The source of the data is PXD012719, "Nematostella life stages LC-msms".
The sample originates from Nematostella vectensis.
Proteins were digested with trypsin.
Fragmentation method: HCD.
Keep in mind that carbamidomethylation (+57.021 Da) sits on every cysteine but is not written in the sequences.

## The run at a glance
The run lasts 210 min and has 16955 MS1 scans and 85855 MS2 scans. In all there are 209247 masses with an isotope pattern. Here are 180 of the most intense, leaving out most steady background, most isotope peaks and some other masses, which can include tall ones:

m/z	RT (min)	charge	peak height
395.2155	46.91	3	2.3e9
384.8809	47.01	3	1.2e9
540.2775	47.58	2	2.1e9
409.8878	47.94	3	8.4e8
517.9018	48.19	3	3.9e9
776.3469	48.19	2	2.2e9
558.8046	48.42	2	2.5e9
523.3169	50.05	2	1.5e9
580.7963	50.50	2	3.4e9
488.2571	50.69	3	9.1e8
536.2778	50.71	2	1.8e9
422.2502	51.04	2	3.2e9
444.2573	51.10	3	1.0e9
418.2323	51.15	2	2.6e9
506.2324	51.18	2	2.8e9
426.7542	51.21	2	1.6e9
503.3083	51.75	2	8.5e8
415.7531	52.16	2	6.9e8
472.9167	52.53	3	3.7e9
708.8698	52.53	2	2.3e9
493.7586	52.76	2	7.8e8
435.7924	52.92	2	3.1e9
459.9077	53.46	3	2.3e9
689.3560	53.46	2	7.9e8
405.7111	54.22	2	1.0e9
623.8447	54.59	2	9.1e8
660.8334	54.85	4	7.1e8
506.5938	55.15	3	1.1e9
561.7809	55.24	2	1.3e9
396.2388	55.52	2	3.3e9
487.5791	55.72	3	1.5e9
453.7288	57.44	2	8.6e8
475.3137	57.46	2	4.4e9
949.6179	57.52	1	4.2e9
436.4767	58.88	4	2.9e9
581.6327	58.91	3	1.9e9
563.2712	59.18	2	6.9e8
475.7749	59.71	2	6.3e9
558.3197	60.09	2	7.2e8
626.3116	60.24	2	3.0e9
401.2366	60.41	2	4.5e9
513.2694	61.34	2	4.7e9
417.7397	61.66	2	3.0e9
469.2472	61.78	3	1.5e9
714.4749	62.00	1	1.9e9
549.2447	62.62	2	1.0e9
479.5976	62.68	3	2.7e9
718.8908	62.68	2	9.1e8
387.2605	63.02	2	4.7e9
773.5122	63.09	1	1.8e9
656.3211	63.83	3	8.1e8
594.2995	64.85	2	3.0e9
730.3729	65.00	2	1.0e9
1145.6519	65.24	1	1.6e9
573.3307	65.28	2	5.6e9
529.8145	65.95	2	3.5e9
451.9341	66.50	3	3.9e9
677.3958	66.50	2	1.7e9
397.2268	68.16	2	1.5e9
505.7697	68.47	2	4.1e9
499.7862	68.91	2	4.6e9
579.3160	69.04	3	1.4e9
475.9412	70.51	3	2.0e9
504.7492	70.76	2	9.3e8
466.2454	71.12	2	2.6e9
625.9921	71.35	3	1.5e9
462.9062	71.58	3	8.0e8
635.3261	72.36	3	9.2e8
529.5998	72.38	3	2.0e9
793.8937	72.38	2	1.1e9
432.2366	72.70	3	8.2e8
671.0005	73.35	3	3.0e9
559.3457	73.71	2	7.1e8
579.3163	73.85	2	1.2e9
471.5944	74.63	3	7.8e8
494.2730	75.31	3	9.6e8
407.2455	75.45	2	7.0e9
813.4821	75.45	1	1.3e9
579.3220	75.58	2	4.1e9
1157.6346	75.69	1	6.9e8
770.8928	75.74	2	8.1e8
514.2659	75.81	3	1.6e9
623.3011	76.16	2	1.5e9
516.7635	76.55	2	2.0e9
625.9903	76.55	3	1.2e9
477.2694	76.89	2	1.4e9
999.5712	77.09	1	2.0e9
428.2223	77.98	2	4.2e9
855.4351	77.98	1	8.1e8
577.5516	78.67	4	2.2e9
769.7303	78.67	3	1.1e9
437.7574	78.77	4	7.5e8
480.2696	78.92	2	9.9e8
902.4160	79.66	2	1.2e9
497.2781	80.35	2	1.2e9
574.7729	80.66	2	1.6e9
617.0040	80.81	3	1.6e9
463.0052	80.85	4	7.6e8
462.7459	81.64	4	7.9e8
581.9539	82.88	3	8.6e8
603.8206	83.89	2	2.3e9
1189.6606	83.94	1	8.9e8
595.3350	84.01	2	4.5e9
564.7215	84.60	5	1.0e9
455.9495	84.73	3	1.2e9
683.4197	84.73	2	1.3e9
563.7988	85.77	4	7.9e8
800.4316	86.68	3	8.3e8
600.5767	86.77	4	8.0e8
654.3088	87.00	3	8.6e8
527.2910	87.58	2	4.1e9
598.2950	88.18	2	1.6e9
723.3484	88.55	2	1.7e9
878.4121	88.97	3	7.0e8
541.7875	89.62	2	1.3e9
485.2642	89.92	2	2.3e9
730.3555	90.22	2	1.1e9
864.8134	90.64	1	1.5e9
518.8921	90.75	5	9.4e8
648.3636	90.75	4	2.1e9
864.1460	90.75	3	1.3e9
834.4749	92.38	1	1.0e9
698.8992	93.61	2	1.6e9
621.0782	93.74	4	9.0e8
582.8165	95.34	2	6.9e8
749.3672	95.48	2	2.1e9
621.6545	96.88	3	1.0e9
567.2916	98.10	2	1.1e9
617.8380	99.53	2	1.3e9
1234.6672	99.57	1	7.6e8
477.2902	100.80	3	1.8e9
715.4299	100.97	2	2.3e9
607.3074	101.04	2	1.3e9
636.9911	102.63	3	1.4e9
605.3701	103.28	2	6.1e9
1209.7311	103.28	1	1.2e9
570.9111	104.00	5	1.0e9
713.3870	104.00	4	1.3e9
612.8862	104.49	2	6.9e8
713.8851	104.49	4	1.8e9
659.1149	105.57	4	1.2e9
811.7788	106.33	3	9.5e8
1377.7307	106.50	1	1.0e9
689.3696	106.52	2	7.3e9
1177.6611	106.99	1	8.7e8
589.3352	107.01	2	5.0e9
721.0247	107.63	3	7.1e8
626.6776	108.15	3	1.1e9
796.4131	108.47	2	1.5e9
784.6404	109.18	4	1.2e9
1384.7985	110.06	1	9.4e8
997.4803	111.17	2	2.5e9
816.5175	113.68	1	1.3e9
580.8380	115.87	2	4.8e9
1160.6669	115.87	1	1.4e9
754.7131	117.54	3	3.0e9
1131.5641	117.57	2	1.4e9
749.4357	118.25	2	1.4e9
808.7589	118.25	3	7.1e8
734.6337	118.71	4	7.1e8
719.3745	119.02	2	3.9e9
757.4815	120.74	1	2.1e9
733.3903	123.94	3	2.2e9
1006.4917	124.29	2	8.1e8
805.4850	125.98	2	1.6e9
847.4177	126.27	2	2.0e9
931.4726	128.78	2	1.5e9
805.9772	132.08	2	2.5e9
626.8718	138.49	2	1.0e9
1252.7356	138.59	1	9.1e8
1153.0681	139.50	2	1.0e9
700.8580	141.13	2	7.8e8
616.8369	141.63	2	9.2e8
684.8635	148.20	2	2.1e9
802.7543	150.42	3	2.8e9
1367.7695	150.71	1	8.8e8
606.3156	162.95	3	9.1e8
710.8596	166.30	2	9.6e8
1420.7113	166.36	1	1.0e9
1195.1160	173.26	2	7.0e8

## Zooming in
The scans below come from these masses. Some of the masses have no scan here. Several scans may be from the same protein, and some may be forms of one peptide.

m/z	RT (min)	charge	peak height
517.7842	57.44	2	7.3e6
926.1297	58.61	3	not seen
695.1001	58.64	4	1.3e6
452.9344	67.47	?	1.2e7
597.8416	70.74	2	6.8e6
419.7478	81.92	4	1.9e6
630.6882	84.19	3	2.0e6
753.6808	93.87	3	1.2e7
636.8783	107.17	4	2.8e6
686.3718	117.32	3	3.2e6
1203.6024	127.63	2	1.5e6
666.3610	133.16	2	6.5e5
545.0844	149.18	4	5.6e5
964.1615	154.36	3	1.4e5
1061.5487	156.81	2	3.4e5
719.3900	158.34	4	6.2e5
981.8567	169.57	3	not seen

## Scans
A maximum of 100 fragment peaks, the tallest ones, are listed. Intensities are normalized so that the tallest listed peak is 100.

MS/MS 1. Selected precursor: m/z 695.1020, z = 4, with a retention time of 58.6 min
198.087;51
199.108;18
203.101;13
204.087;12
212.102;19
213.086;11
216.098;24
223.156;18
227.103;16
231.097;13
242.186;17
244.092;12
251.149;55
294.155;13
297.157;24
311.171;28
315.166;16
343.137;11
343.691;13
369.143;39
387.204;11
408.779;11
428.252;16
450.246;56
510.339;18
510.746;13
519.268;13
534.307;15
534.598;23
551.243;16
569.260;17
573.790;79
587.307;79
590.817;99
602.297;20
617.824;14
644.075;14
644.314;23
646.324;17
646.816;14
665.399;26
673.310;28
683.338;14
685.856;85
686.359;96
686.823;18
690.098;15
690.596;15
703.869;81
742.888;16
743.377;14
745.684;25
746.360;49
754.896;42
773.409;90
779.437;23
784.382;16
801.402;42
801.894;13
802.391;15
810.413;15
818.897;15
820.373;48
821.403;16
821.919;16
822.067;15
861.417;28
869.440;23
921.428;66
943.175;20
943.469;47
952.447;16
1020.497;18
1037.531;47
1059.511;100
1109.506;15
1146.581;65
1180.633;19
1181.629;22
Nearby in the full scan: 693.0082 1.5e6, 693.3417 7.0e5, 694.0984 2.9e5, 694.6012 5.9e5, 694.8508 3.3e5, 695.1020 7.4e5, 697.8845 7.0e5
Marked peaks:
- 294.155: y4(2+)
- 297.157: b3-H2O
- 311.171: int(PNV)
- 315.166: b3
- 343.691: y5(2+)
- 387.204: y6(2+)
- 428.252: b4
- 450.246: y3
- 519.268: b10(2+)
- 534.598: y14(3+)
- 587.307: y4
- 646.324: y11(2+)
- 690.098: prec-H2O(4+)
- 742.888: b14(2+)
- 745.684: y20(3+)
- 773.409: y6
- 801.402: y14(2+)
- 821.919: b16(2+)
- 861.417: y15-NH3(2+)
- 943.469: b18-H2O(2+)
- 952.447: b18(2+)
- 1020.497: b10-NH3
- 1037.531: b10
- 1109.506: y20-NH3(2+)
Match: VSQLIHNSSAHPNVASCTVSVHFQR selected as M+2 (99%)
Protein: Structural maintenance of chromosomes protein (NEMVEDRAFT_v1g106520, A7S6N1)

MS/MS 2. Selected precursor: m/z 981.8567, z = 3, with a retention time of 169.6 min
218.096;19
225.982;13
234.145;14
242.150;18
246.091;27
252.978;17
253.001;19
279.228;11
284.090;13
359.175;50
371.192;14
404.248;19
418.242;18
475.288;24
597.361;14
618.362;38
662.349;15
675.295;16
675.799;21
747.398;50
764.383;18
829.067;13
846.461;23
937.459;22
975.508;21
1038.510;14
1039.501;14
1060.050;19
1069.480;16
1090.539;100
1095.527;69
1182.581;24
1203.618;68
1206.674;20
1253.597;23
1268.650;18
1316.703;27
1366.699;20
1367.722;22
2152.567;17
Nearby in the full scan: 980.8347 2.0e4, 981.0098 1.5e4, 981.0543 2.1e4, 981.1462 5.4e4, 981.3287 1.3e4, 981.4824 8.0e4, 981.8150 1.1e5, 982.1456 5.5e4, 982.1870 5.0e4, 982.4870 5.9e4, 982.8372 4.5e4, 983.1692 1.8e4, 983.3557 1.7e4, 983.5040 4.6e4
Marked peaks:
- 242.150: b2
- 359.175: int(VCV)
- 371.192: b3
- 418.242: y4
- 597.361: b5
- 618.362: y6
- 747.398: y7
- 764.383: b13(2+)
- 846.461: y8
- 975.508: y9
- 1090.539: y10
- 1203.618: y11
- 1268.650: b11
- 1316.703: y12
- 1367.722: b12
Match: IQELIDDKEALVCVLIDEVESLTAAR selected as M+1 (99%)
Protein: Pachytene checkpoint protein 2 homolog (NEMVEDRAFT_v1g139090, A7SZE7)

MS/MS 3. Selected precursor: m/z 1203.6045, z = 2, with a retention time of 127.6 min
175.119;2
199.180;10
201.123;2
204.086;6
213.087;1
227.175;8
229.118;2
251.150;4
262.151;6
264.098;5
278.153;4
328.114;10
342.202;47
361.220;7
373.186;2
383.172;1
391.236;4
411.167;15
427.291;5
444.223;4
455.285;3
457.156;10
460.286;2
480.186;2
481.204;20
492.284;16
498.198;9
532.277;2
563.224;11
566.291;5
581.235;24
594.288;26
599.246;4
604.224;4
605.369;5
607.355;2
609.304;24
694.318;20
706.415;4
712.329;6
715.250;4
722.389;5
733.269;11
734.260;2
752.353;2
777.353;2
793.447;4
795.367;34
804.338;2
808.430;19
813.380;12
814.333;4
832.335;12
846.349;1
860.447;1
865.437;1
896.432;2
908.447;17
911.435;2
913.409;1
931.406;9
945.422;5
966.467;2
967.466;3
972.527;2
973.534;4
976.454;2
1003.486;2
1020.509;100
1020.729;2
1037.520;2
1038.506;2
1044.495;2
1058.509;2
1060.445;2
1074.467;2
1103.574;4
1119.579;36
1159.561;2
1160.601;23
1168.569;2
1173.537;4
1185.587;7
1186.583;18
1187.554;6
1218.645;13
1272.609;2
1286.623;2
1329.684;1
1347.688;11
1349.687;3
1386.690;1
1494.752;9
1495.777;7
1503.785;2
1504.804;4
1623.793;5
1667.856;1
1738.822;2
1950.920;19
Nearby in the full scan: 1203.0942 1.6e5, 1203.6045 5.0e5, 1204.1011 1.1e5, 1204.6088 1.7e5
Marked peaks:
- 175.119: y1
- 199.180: a2
- 227.175: b2
- 262.151: y2
- 342.202: b3
- 361.220: y3
- 427.291: a4
- 455.285: b4
- 460.286: y4
- 607.355: y5
- 808.430: y7
- 967.466: y17-H2O(2+)
- 1003.486: y9-NH3
- 1020.509: y9
- 1119.579: y10
- 1218.645: y11
- 1329.684: y12-H2O
- 1347.688: y12
- 1494.752: y13
- 1623.793: y14
- 1738.822: y15
Match: IIDLVNDEFEVVPDSNFVVSR (90%)
Protein: Structural maintenance of chromosomes protein (NEMVEDRAFT_v1g106520, A7S6N1)

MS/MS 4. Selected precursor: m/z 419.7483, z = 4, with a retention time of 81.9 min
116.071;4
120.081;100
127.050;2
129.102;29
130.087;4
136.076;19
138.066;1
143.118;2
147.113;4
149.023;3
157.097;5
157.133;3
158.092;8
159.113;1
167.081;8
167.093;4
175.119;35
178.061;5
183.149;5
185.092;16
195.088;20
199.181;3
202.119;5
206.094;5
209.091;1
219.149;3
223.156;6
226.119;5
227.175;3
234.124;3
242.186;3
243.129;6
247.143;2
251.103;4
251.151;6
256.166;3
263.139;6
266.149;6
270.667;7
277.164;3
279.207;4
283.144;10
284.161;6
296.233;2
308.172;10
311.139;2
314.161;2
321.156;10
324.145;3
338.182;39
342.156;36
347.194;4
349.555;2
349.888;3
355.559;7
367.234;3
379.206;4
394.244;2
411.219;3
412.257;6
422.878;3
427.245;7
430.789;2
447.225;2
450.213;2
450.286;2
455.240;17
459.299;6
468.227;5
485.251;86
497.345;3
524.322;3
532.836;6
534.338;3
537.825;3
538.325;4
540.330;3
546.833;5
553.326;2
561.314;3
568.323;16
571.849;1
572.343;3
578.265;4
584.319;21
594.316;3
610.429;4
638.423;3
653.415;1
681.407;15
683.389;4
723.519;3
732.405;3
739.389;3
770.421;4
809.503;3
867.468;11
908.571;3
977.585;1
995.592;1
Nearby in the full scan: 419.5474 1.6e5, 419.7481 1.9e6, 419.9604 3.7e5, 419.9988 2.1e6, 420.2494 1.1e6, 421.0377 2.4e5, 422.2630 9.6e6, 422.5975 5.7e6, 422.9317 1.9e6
Marked peaks:
- 120.081: imm(F)
- 136.076: imm(Y)
- 157.097: int(PS-CO)
- 158.092: y1-NH3
- 167.081: int(PS-H2O)
- 167.093: int(GH-CO)
- 175.119: y1
- 185.092: int(PS)
- 195.088: int(GH)
- 199.181: int(II-CO)
- 219.149: int(VF-CO)
- 223.156: int(HI-CO)
- 227.175: int(II)
- 242.186: int(LK)
- 243.129: y3(2+)
- 247.143: int(VF)
- 251.151: int(HI)
- 266.149: int(PSV-H2O)
- 283.144: int(FY-CO)
- 284.161: int(PSV)
- 308.172: int(GHI)
- 311.139: int(FY)
- 314.161: a3
- 321.156: y2-NH3
- 324.145: b3-H2O
- 338.182: y2
- 342.156: b3
- 412.257: int(KPSV)
- 427.245: a4
- 455.240: b4
- 468.227: y3-NH3
- 485.251: y3
- 537.825: b10-H2O(2+)
- 538.325: b10-H2O(2+)+i
- 540.330: a5
- 546.833: b10(2+)
- 568.323: b5
- 584.319: y4
- 653.415: a6
- 681.407: b6
- 683.389: y5
- 770.421: y6
- 809.503: b7
- 867.468: y7
Match: FGHIILKPSVVFYR (99%)
Protein: bis(5'-adenosyl)-triphosphatase (NEMVEDRAFT_v1g175004, A7SWA8)

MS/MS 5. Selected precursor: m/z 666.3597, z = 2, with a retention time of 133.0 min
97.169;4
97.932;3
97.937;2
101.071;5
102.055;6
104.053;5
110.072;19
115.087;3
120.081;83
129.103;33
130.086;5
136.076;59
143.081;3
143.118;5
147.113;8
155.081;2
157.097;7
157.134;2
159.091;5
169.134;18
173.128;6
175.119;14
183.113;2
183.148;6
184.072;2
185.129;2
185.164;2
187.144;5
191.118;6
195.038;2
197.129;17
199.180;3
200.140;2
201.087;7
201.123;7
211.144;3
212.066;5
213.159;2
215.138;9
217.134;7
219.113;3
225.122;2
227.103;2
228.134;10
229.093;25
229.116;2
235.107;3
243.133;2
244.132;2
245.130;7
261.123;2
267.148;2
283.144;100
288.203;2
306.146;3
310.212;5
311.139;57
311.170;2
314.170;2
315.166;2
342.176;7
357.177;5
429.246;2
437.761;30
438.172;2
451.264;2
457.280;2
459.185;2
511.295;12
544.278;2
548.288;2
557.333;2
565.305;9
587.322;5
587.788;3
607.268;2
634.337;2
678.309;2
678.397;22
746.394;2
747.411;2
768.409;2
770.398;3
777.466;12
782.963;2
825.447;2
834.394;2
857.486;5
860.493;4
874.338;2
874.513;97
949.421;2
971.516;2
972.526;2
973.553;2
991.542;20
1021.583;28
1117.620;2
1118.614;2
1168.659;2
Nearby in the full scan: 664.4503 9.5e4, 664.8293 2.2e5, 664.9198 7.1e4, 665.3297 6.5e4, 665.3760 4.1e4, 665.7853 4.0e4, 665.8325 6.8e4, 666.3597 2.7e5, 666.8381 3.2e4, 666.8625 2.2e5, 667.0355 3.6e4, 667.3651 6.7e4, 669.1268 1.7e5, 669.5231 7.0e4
Marked peaks:
- 120.081: imm(F)
- 136.076: imm(Y)
- 169.134: int(PV-CO)
- 175.119: y1
- 185.164: int(VL-CO)
- 197.129: int(PV)
- 200.140: int(LN-CO)
- 213.159: int(VL)
- 217.134: int(FP-CO)
- 228.134: int(LN)
- 245.130: int(FP)
- 283.144: a2
- 288.203: y2
- 310.212: int(PVL)
- 311.139: b2
- 429.246: y7-NH3(2+)
- 437.761: y7(2+)
- 451.264: y3
- 457.280: int(FPVL)
- 511.295: y8(2+)
- 548.288: y4-NH3
- 565.305: y4
- 587.322: int(PVLNY)
- 678.397: y5
- 777.466: y6
- 857.486: y7-NH3
- 874.513: y7
- 1021.583: y8
- 1168.659: y9
Match: YFFPVLNYLR (99%)
Protein: BTB domain-containing protein (NEMVEDRAFT_v1g167625, A7S880)

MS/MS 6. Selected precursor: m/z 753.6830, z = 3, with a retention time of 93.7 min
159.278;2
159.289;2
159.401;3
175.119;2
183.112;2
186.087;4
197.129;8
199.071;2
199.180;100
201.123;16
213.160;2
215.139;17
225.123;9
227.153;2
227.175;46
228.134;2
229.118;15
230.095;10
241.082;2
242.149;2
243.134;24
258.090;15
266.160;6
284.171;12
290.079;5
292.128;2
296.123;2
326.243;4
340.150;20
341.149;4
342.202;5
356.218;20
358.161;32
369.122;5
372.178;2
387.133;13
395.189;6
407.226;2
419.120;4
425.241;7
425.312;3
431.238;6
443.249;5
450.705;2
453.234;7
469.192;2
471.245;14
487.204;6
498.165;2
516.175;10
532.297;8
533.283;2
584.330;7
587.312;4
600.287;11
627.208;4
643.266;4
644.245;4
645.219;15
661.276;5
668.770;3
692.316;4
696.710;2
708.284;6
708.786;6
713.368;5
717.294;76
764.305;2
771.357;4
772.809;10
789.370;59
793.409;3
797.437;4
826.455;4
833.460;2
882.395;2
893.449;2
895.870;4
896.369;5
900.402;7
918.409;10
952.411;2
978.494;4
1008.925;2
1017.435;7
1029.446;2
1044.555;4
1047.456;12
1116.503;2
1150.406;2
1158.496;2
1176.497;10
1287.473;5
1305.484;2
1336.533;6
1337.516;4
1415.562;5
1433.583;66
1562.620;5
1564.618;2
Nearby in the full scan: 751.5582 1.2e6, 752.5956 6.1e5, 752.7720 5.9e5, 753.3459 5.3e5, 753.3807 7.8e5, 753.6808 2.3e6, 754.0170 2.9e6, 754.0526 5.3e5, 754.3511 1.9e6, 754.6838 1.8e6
Marked peaks:
- 199.180: a2
- 201.123: int(LD-CO)
- 215.139: int(IE-CO)
- 225.123: int(IE-H2O)
- 227.175: b2
- 229.118: int(LD)
- 230.095: int(PC-CO)
- 243.134: int(IE)
- 258.090: int(PC)
- 266.160: y2-H2O
- 284.171: y2
- 290.079: int(CE)
- 340.150: int(ELD-H2O)
- 342.202: int(LDL)
- 356.218: b3
- 358.161: int(ELD)
- 369.122: int(EPC-H2O)
- 387.133: int(EPC)
- 395.189: y6(2+)
- 419.120: int(CEE)
- 431.238: y3
- 450.705: y7-H2O(2+)
- 471.245: int(IELD)
- 516.175: int(EPCE)
- 584.330: b5
- 643.266: int(PCTFH)
- 645.219: int(PCEEE)
- 668.770: y10(2+)
- 692.316: y5
- 708.284: y11-H2O(2+)
- 708.786: y11-NH3(2+)
- 717.294: y11(2+)
- 771.357: y6-H2O
- 772.809: y12-H2O(2+)
- 789.370: y6
- 826.455: b7
- 895.870: y14(2+)
- 896.369: y14(2+)+i
- 900.402: y7-H2O
- 918.409: y7
- 952.411: y15(2+)
- 1029.446: y8-H2O
- 1047.456: y8
- 1158.496: y9-H2O
- 1176.497: y9
- 1336.533: y10
- 1415.562: y11-H2O
- 1433.583: y11
- 1562.620: y12
Match: LIELDLEPCEEEPCTFHK (99%)
Protein: Niemann-Pick type C2 sterol transporter 4 (npc2-4, A0A977T6B6)

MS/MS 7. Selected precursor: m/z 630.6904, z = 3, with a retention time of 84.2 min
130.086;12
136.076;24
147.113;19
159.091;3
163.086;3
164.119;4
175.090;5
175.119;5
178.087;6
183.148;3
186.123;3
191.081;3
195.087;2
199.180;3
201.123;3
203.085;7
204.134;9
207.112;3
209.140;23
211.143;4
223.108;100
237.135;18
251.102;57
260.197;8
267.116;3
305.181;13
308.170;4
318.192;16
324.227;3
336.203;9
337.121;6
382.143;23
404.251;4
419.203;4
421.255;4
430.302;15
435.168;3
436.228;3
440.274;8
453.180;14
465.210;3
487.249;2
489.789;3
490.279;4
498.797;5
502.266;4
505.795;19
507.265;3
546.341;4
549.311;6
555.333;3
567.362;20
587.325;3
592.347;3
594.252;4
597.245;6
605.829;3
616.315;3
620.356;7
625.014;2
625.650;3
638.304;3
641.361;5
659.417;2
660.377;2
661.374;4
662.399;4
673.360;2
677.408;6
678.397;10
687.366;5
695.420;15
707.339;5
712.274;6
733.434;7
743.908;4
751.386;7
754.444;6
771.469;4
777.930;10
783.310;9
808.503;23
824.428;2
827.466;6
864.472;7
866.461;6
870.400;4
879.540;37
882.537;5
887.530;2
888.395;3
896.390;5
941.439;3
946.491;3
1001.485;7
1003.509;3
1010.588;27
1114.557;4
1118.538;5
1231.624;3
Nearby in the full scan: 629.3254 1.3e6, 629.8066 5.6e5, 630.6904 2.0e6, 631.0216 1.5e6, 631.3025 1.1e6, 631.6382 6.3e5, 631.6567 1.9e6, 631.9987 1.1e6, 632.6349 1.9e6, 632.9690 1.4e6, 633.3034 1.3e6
Marked peaks:
- 130.086: y1-NH3
- 136.076: imm(Y)
- 147.113: y1
- 186.123: y2-H2O
- 204.134: y2
- 209.140: a2
- 237.135: b2
- 305.181: y3
- 318.192: b3-H2O
- 324.227: int(PII)
- 336.203: b3
- 404.251: y4
- 502.266: y9(2+)
- 546.341: b5
- 605.829: b11(2+)
- 616.315: y11(2+)
- 625.014: prec-NH3(3+)
- 659.417: b6
- 662.399: y6-H2O
- 687.366: b12(2+)
- 743.908: b13(2+)
- 777.930: y14(2+)
- 827.466: y15(2+)
- 866.461: y8
- 887.530: b8
- 1003.509: y9
- 1118.538: y10
- 1231.624: y11
Match: HVVPIILDHGEYLVTGK (99%)
Protein: MMS19 nucleotide excision repair protein (NEMVEDRAFT_v1g212030, A7SGP8)
Likely also present: LIREELKNLADFCDR, charge 3, m/z 631.33; its peaks: y1 175.119, y4 597.245, b5 641.361, y5 712.274, b6 754.444, y6 783.310, b7 882.537, y7 896.390

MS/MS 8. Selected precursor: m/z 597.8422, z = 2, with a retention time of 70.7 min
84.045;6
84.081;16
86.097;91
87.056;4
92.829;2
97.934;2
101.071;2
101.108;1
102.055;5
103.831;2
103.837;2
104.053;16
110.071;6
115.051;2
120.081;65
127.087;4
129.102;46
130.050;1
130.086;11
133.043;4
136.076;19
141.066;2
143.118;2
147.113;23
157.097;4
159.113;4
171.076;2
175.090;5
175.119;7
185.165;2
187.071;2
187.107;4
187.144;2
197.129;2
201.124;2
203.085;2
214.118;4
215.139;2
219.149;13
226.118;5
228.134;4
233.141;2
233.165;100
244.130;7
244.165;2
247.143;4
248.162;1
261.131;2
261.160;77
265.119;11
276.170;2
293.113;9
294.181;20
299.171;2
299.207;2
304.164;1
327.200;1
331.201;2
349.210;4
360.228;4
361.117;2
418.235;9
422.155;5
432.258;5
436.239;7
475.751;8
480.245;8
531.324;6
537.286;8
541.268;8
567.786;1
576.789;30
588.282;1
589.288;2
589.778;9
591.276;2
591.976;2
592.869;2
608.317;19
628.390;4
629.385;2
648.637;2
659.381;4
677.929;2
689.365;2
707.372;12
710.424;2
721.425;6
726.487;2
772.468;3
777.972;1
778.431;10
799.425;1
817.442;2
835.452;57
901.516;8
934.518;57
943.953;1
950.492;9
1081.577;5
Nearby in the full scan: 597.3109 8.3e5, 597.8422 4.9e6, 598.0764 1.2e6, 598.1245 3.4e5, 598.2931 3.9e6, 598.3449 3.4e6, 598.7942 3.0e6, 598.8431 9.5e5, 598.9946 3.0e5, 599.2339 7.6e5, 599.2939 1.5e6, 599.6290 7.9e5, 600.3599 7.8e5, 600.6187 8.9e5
Marked peaks:
- 84.081: imm(K-NH3)
- 86.097: imm(L/I)
- 87.056: int(GG-CO)
- 101.108: imm(K)
- 115.051: int(GG)
- 120.081: imm(F)
- 129.102: y1-H2O
- 130.086: y1-NH3
- 147.113: y1
- 157.097: int(VG)
- 214.118: int(VGG)
- 219.149: int(FV-CO)
- 228.134: int(GGL)
- 233.165: a2
- 247.143: int(FV)
- 248.162: y2
- 261.160: b2
- 299.171: int(GGLA)
- 304.164: int(FVG)
- 327.200: int(VGGL)
- 331.201: y3-H2O
- 349.210: y3
- 360.228: b3
- 418.235: y9(2+)
- 436.239: y4
- 537.286: y5
- 608.317: y6
- 778.431: y8
- 817.442: y9-H2O
- 835.452: y9
- 934.518: y10
- 1081.577: y11
Match: IFVGGLATSTTK (99%)
Protein: RRM domain-containing protein (NEMVEDRAFT_v1g129741, A7SSE0)

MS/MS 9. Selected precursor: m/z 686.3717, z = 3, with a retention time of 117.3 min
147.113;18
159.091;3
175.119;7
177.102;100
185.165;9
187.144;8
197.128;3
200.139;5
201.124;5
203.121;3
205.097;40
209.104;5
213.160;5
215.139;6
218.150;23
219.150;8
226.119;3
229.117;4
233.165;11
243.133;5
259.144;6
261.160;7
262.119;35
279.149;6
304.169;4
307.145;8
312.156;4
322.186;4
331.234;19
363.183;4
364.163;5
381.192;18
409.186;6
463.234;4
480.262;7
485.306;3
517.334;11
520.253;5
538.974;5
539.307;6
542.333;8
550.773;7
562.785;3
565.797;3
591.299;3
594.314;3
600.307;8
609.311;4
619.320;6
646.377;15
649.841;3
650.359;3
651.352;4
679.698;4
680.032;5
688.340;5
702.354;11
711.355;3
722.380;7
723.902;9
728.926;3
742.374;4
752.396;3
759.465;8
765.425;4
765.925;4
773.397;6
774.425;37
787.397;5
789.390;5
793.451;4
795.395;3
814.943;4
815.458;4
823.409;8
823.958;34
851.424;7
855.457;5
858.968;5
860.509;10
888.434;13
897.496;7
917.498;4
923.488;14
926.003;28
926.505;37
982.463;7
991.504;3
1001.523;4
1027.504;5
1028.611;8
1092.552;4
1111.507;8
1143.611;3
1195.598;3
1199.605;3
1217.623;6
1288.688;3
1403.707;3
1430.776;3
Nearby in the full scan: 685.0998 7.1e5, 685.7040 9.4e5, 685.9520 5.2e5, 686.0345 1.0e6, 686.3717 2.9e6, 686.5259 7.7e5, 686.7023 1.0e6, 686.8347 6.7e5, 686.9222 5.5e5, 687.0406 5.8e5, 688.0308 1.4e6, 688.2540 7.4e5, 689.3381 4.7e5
Marked peaks:
- 147.113: y1
- 177.102: a2
- 185.165: int(VL-CO)
- 187.144: int(TI-CO)
- 197.128: int(TI-H2O)
- 200.139: y2-H2O
- 201.124: y2-NH3
- 205.097: b2
- 213.160: int(VL)
- 215.139: int(TI)
- 218.150: y2
- 243.133: int(IE)
- 262.119: b3
- 331.234: y3
- 381.192: a4
- 409.186: b4
- 517.334: y5
- 520.253: int(TFRD)
- 562.785: b10(2+)
- 591.299: b6-H2O
- 646.377: y6
- 679.698: prec-H2O(3+)
- 680.032: prec-NH3(3+)
- 723.902: y13(2+)
- 759.465: y7
- 765.425: y14-H2O(2+)
- 765.925: y14-H2O(2+)+i
- 774.425: y14(2+)
- 823.958: y15(2+)
- 860.509: y8
- 897.496: y16(2+)
- 917.498: y17-NH3(2+)
- 926.003: y17(2+)
- 926.505: y17(2+)+i
- 1027.504: b9
- 1195.598: b11
Match: GFGFVTFRDPATIESVLAK selected as M+2 (99%)
Protein: RRM domain-containing protein (NEMVEDRAFT_v1g129741, A7SSE0)

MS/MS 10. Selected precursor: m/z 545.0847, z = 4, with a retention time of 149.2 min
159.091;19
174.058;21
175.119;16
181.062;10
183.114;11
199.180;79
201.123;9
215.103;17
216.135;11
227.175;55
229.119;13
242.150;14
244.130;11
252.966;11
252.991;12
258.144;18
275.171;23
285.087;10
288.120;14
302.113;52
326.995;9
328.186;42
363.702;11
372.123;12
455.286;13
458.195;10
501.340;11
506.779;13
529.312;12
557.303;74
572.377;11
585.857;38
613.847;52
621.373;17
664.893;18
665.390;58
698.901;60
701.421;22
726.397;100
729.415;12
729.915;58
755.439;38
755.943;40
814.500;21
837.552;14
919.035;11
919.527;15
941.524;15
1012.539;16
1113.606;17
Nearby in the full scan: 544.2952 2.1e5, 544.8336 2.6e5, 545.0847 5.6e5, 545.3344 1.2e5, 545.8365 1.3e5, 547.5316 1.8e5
Marked peaks:
- 175.119: y1
- 199.180: a2
- 201.123: int(LD-CO)
- 215.103: int(DV)
- 216.135: int(SK)
- 227.175: b2
- 229.119: int(LD)
- 328.186: int(LDV)
- 363.702: y5(2+)
- 455.286: b4
- 506.779: y8(2+)
- 557.303: y9(2+)
- 613.847: y10(2+)
- 698.901: y12(2+)
- 726.397: y5
- 755.439: y13(2+)
- 755.943: y13(2+)+i
- 837.552: b8
- 919.035: y16(2+)
- 941.524: y7
- 1012.539: y8
- 1113.606: y9
Match: LLLDVLLGLLTASKPYYKR selected as M+1 (99%)
Protein: MMS19 nucleotide excision repair protein (NEMVEDRAFT_v1g212030, A7SGP8)

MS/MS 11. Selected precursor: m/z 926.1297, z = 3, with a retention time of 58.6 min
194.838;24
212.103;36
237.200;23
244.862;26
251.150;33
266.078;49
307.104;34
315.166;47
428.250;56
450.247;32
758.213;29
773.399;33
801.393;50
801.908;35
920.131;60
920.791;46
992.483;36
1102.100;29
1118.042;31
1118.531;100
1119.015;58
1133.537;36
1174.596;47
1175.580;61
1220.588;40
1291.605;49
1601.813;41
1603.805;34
Marked peaks:
- 212.103: int(PN)
- 251.150: int(IH)
- 315.166: b3
- 428.250: b4
- 450.247: y3
- 773.399: y6
- 801.393: y14(2+)
- 920.131: prec-NH3(3+)
- 992.483: y18(2+)
- 1118.042: y20(2+)
- 1133.537: y9
- 1174.596: b11
- 1220.588: y10
- 1291.605: y11
- 1601.813: y14
Match: VSQLIHNSSAHPNVASCTVSVHFQR selected as M+1 (85%) / VSQLIHN[+0.9840]SSAHPNVASCTVSVHFQR (5%)
The 1 Da shift has two readings: isotope or deamidation.
Protein: Structural maintenance of chromosomes protein (NEMVEDRAFT_v1g106520, A7S6N1)

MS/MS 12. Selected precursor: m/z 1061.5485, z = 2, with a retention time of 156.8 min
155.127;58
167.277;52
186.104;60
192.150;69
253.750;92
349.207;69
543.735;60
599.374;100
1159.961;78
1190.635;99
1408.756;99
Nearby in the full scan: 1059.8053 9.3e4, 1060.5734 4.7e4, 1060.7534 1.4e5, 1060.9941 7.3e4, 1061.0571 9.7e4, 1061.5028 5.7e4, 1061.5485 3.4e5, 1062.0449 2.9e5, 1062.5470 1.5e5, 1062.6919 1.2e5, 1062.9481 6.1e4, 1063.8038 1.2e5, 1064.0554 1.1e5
Marked peaks:
- 599.374: y5
- 1190.635: y10
- 1408.756: y12
Match: QESNAALAFLAMEFPELIK (60%)
Protein: MMS19 nucleotide excision repair protein (NEMVEDRAFT_v1g212030, A7SGP8), if the peptide is right

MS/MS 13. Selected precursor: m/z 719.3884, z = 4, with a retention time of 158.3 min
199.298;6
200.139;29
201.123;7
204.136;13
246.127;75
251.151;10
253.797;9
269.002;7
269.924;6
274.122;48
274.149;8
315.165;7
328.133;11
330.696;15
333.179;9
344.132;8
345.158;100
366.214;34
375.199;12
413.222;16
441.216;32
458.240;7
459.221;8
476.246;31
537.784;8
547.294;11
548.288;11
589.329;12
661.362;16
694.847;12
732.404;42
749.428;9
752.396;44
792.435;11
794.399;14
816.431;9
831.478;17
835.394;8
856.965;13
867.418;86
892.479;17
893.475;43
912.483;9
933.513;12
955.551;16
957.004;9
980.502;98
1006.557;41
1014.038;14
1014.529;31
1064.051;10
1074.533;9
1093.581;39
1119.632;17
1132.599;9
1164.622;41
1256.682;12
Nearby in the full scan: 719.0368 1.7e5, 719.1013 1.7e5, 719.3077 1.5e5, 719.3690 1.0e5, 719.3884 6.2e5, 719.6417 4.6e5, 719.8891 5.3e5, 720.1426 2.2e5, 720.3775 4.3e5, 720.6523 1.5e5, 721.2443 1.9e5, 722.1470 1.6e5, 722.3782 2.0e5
Marked peaks:
- 200.139: a2
- 204.136: y2
- 274.149: b5-H2O(2+)
- 315.165: y3-H2O
- 330.696: b6-H2O(2+)
- 333.179: y3
- 366.214: b7-H2O(2+)
- 537.784: b10-NH3(2+)
- 547.294: b5-H2O
- 548.288: b5-NH3
- 661.362: b18(3+)
- 694.847: b13-H2O(2+)
- 732.404: b7-NH3
- 749.428: b7
- 792.435: y14(2+)
- 794.399: y7
- 816.431: y22(3+)
- 831.478: b8-NH3
- 856.965: y15(2+)
- 892.479: y16(2+)
- 893.475: y8
- 957.004: y17(2+)
- 1006.557: y9
- 1014.038: y18(2+)
- 1119.632: y10
- 1132.599: b21-H2O(2+)
- 1256.682: y11
Match: QVISHLAVNEAEDVLHIIVSNFIEGK (99%)
Protein: MMS19 nucleotide excision repair protein (NEMVEDRAFT_v1g212030, A7SGP8)
Likely also present: CLALLDYLTNNK, charge 2, m/z 719.37; its peaks: b2 274.122, b3 345.158, y3 375.199, b4 458.240, y4 476.246, y5 589.329, y6 752.396, y7 867.418, y8 980.502, y9 1093.581, y10 1164.622

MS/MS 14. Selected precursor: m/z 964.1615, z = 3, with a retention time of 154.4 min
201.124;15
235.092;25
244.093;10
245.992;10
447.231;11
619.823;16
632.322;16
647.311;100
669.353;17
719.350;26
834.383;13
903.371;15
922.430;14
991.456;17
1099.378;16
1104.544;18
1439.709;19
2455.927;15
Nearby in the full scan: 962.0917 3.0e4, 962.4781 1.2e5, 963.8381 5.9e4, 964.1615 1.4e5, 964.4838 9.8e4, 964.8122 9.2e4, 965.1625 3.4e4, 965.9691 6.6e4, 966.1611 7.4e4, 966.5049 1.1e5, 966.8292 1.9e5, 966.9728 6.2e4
Marked peaks:
- 447.231: b10-H2O(2+)
- 619.823: b13(2+)
- 632.322: y5
- 669.353: b14(2+)
- 719.350: y6
- 834.383: y7
Match: GSVLASHTSALVDVLFSALVSDSPSLCR selected as M+2 (60%)
Protein: MMS19 nucleotide excision repair protein (NEMVEDRAFT_v1g212030, A7SGP8), if the peptide is right

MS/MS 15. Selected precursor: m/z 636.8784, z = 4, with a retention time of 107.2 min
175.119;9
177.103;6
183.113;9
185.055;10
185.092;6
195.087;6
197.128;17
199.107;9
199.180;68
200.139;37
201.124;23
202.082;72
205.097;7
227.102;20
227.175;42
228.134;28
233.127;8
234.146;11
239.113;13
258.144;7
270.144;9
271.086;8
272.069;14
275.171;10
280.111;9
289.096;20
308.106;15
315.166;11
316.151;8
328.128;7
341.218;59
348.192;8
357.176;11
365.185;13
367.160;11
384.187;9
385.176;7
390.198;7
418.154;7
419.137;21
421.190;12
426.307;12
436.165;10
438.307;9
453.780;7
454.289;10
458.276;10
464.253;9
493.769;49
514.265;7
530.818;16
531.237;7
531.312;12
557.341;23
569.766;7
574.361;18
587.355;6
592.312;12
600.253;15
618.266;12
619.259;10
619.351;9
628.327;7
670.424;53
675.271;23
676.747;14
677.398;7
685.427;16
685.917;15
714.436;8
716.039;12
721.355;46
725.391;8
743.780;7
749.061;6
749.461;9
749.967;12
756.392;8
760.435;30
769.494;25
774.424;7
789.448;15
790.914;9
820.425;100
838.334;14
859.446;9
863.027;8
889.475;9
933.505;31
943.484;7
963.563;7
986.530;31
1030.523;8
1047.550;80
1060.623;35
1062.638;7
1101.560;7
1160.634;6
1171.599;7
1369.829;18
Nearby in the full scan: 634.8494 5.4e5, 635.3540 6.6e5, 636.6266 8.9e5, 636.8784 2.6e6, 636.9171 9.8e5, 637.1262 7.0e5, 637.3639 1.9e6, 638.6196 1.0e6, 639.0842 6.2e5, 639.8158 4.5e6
Marked peaks:
- 175.119: y1
- 185.055: b2-NH3
- 202.082: b2
- 258.144: int(SIG)
- 315.166: b3
- 384.187: b4-H2O
- 385.176: b4-NH3
- 438.307: int(IKPV)
- 453.780: y8(2+)
- 458.276: y4
- 530.818: y10(2+)
- 557.341: y5
- 587.355: y11(2+)
- 670.424: y6
- 676.747: y19(3+)
- 685.427: y13(2+)
- 714.436: y20(3+)
- 749.461: y14(2+)
- 749.967: y14(2+)+i
- 769.494: y7
- 863.027: y16(2+)
- 963.563: y9
- 1060.623: y10
- 1062.638: y20-NH3(2+)
- 1369.829: y13
Match: SNLSIGFVNIKPVLPGHVLVSPVR selected as M+2 (99%)
Protein: bis(5'-adenosyl)-triphosphatase (NEMVEDRAFT_v1g175004, A7SWA8)

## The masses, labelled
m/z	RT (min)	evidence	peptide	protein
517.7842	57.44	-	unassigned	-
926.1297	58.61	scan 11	VSQLIHNSSAHPNVASCTVSVHFQR selected as M+1	Structural maintenance of chromosomes protein (A7S6N1)
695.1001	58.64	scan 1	VSQLIHNSSAHPNVASCTVSVHFQR selected as M+2	Structural maintenance of chromosomes protein (A7S6N1)
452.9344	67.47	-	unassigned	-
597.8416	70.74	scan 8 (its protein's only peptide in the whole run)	IFVGGLATSTTK	RRM domain-containing protein (A7SSE0) (rests on one peptide)
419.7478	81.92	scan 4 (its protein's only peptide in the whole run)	FGHIILKPSVVFYR	bis(5'-adenosyl)-triphosphatase (A7SWA8) (rests on one peptide)
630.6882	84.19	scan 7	HVVPIILDHGEYLVTGK	MMS19 nucleotide excision repair protein (A7SGP8)
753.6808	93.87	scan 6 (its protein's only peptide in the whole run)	LIELDLEPCEEEPCTFHK	npc2-4 (rests on one peptide)
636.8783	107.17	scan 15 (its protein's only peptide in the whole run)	SNLSIGFVNIKPVLPGHVLVSPVR selected as M+2	bis(5'-adenosyl)-triphosphatase (A7SWA8) (rests on one peptide)
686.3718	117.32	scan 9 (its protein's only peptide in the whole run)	GFGFVTFRDPATIESVLAK selected as M+2	RRM domain-containing protein (A7SSE0) (rests on one peptide)
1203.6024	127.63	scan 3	IIDLVNDEFEVVPDSNFVVSR	Structural maintenance of chromosomes protein (A7S6N1)
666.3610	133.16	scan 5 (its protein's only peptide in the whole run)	YFFPVLNYLR	BTB domain-containing protein (A7S880) (rests on one peptide)
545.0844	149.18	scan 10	LLLDVLLGLLTASKPYYKR selected as M+1	MMS19 nucleotide excision repair protein (A7SGP8)
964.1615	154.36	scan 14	GSVLASHTSALVDVLFSALVSDSPSLCR selected as M+2 (uncertain)	MMS19 nucleotide excision repair protein (A7SGP8), if the peptide is right
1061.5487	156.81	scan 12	QESNAALAFLAMEFPELIK (uncertain)	MMS19 nucleotide excision repair protein (A7SGP8), if the peptide is right
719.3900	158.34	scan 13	QVISHLAVNEAEDVLHIIVSNFIEGK	MMS19 nucleotide excision repair protein (A7SGP8)
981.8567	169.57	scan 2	IQELIDDKEALVCVLIDEVESLTAAR selected as M+1	Pachytene checkpoint protein 2 homolog (A7SZE7)

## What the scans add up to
- Scans 1, 3 and 11: 2 peptides of Structural maintenance of chromosomes protein (NEMVEDRAFT_v1g106520, A7S6N1). These scans cover residues 74-119 of its 1221 residues.
- Scans 4 and 15: 2 peptides of bis(5'-adenosyl)-triphosphatase (NEMVEDRAFT_v1g175004, A7SWA8). These scans cover residues 10-47 of its 161 residues.
- Scans 7, 10 and 13: 3 peptides of MMS19 nucleotide excision repair protein (NEMVEDRAFT_v1g212030, A7SGP8). These scans cover residues 283-301, 445-461 and 537-562 of its 897 residues. Scans 12 and 14 may belong here too.
- Scans 8 and 9: 2 peptides of RRM domain-containing protein (NEMVEDRAFT_v1g129741, A7SSE0). These scans cover residues 16-27 and 56-74 of its 126 residues.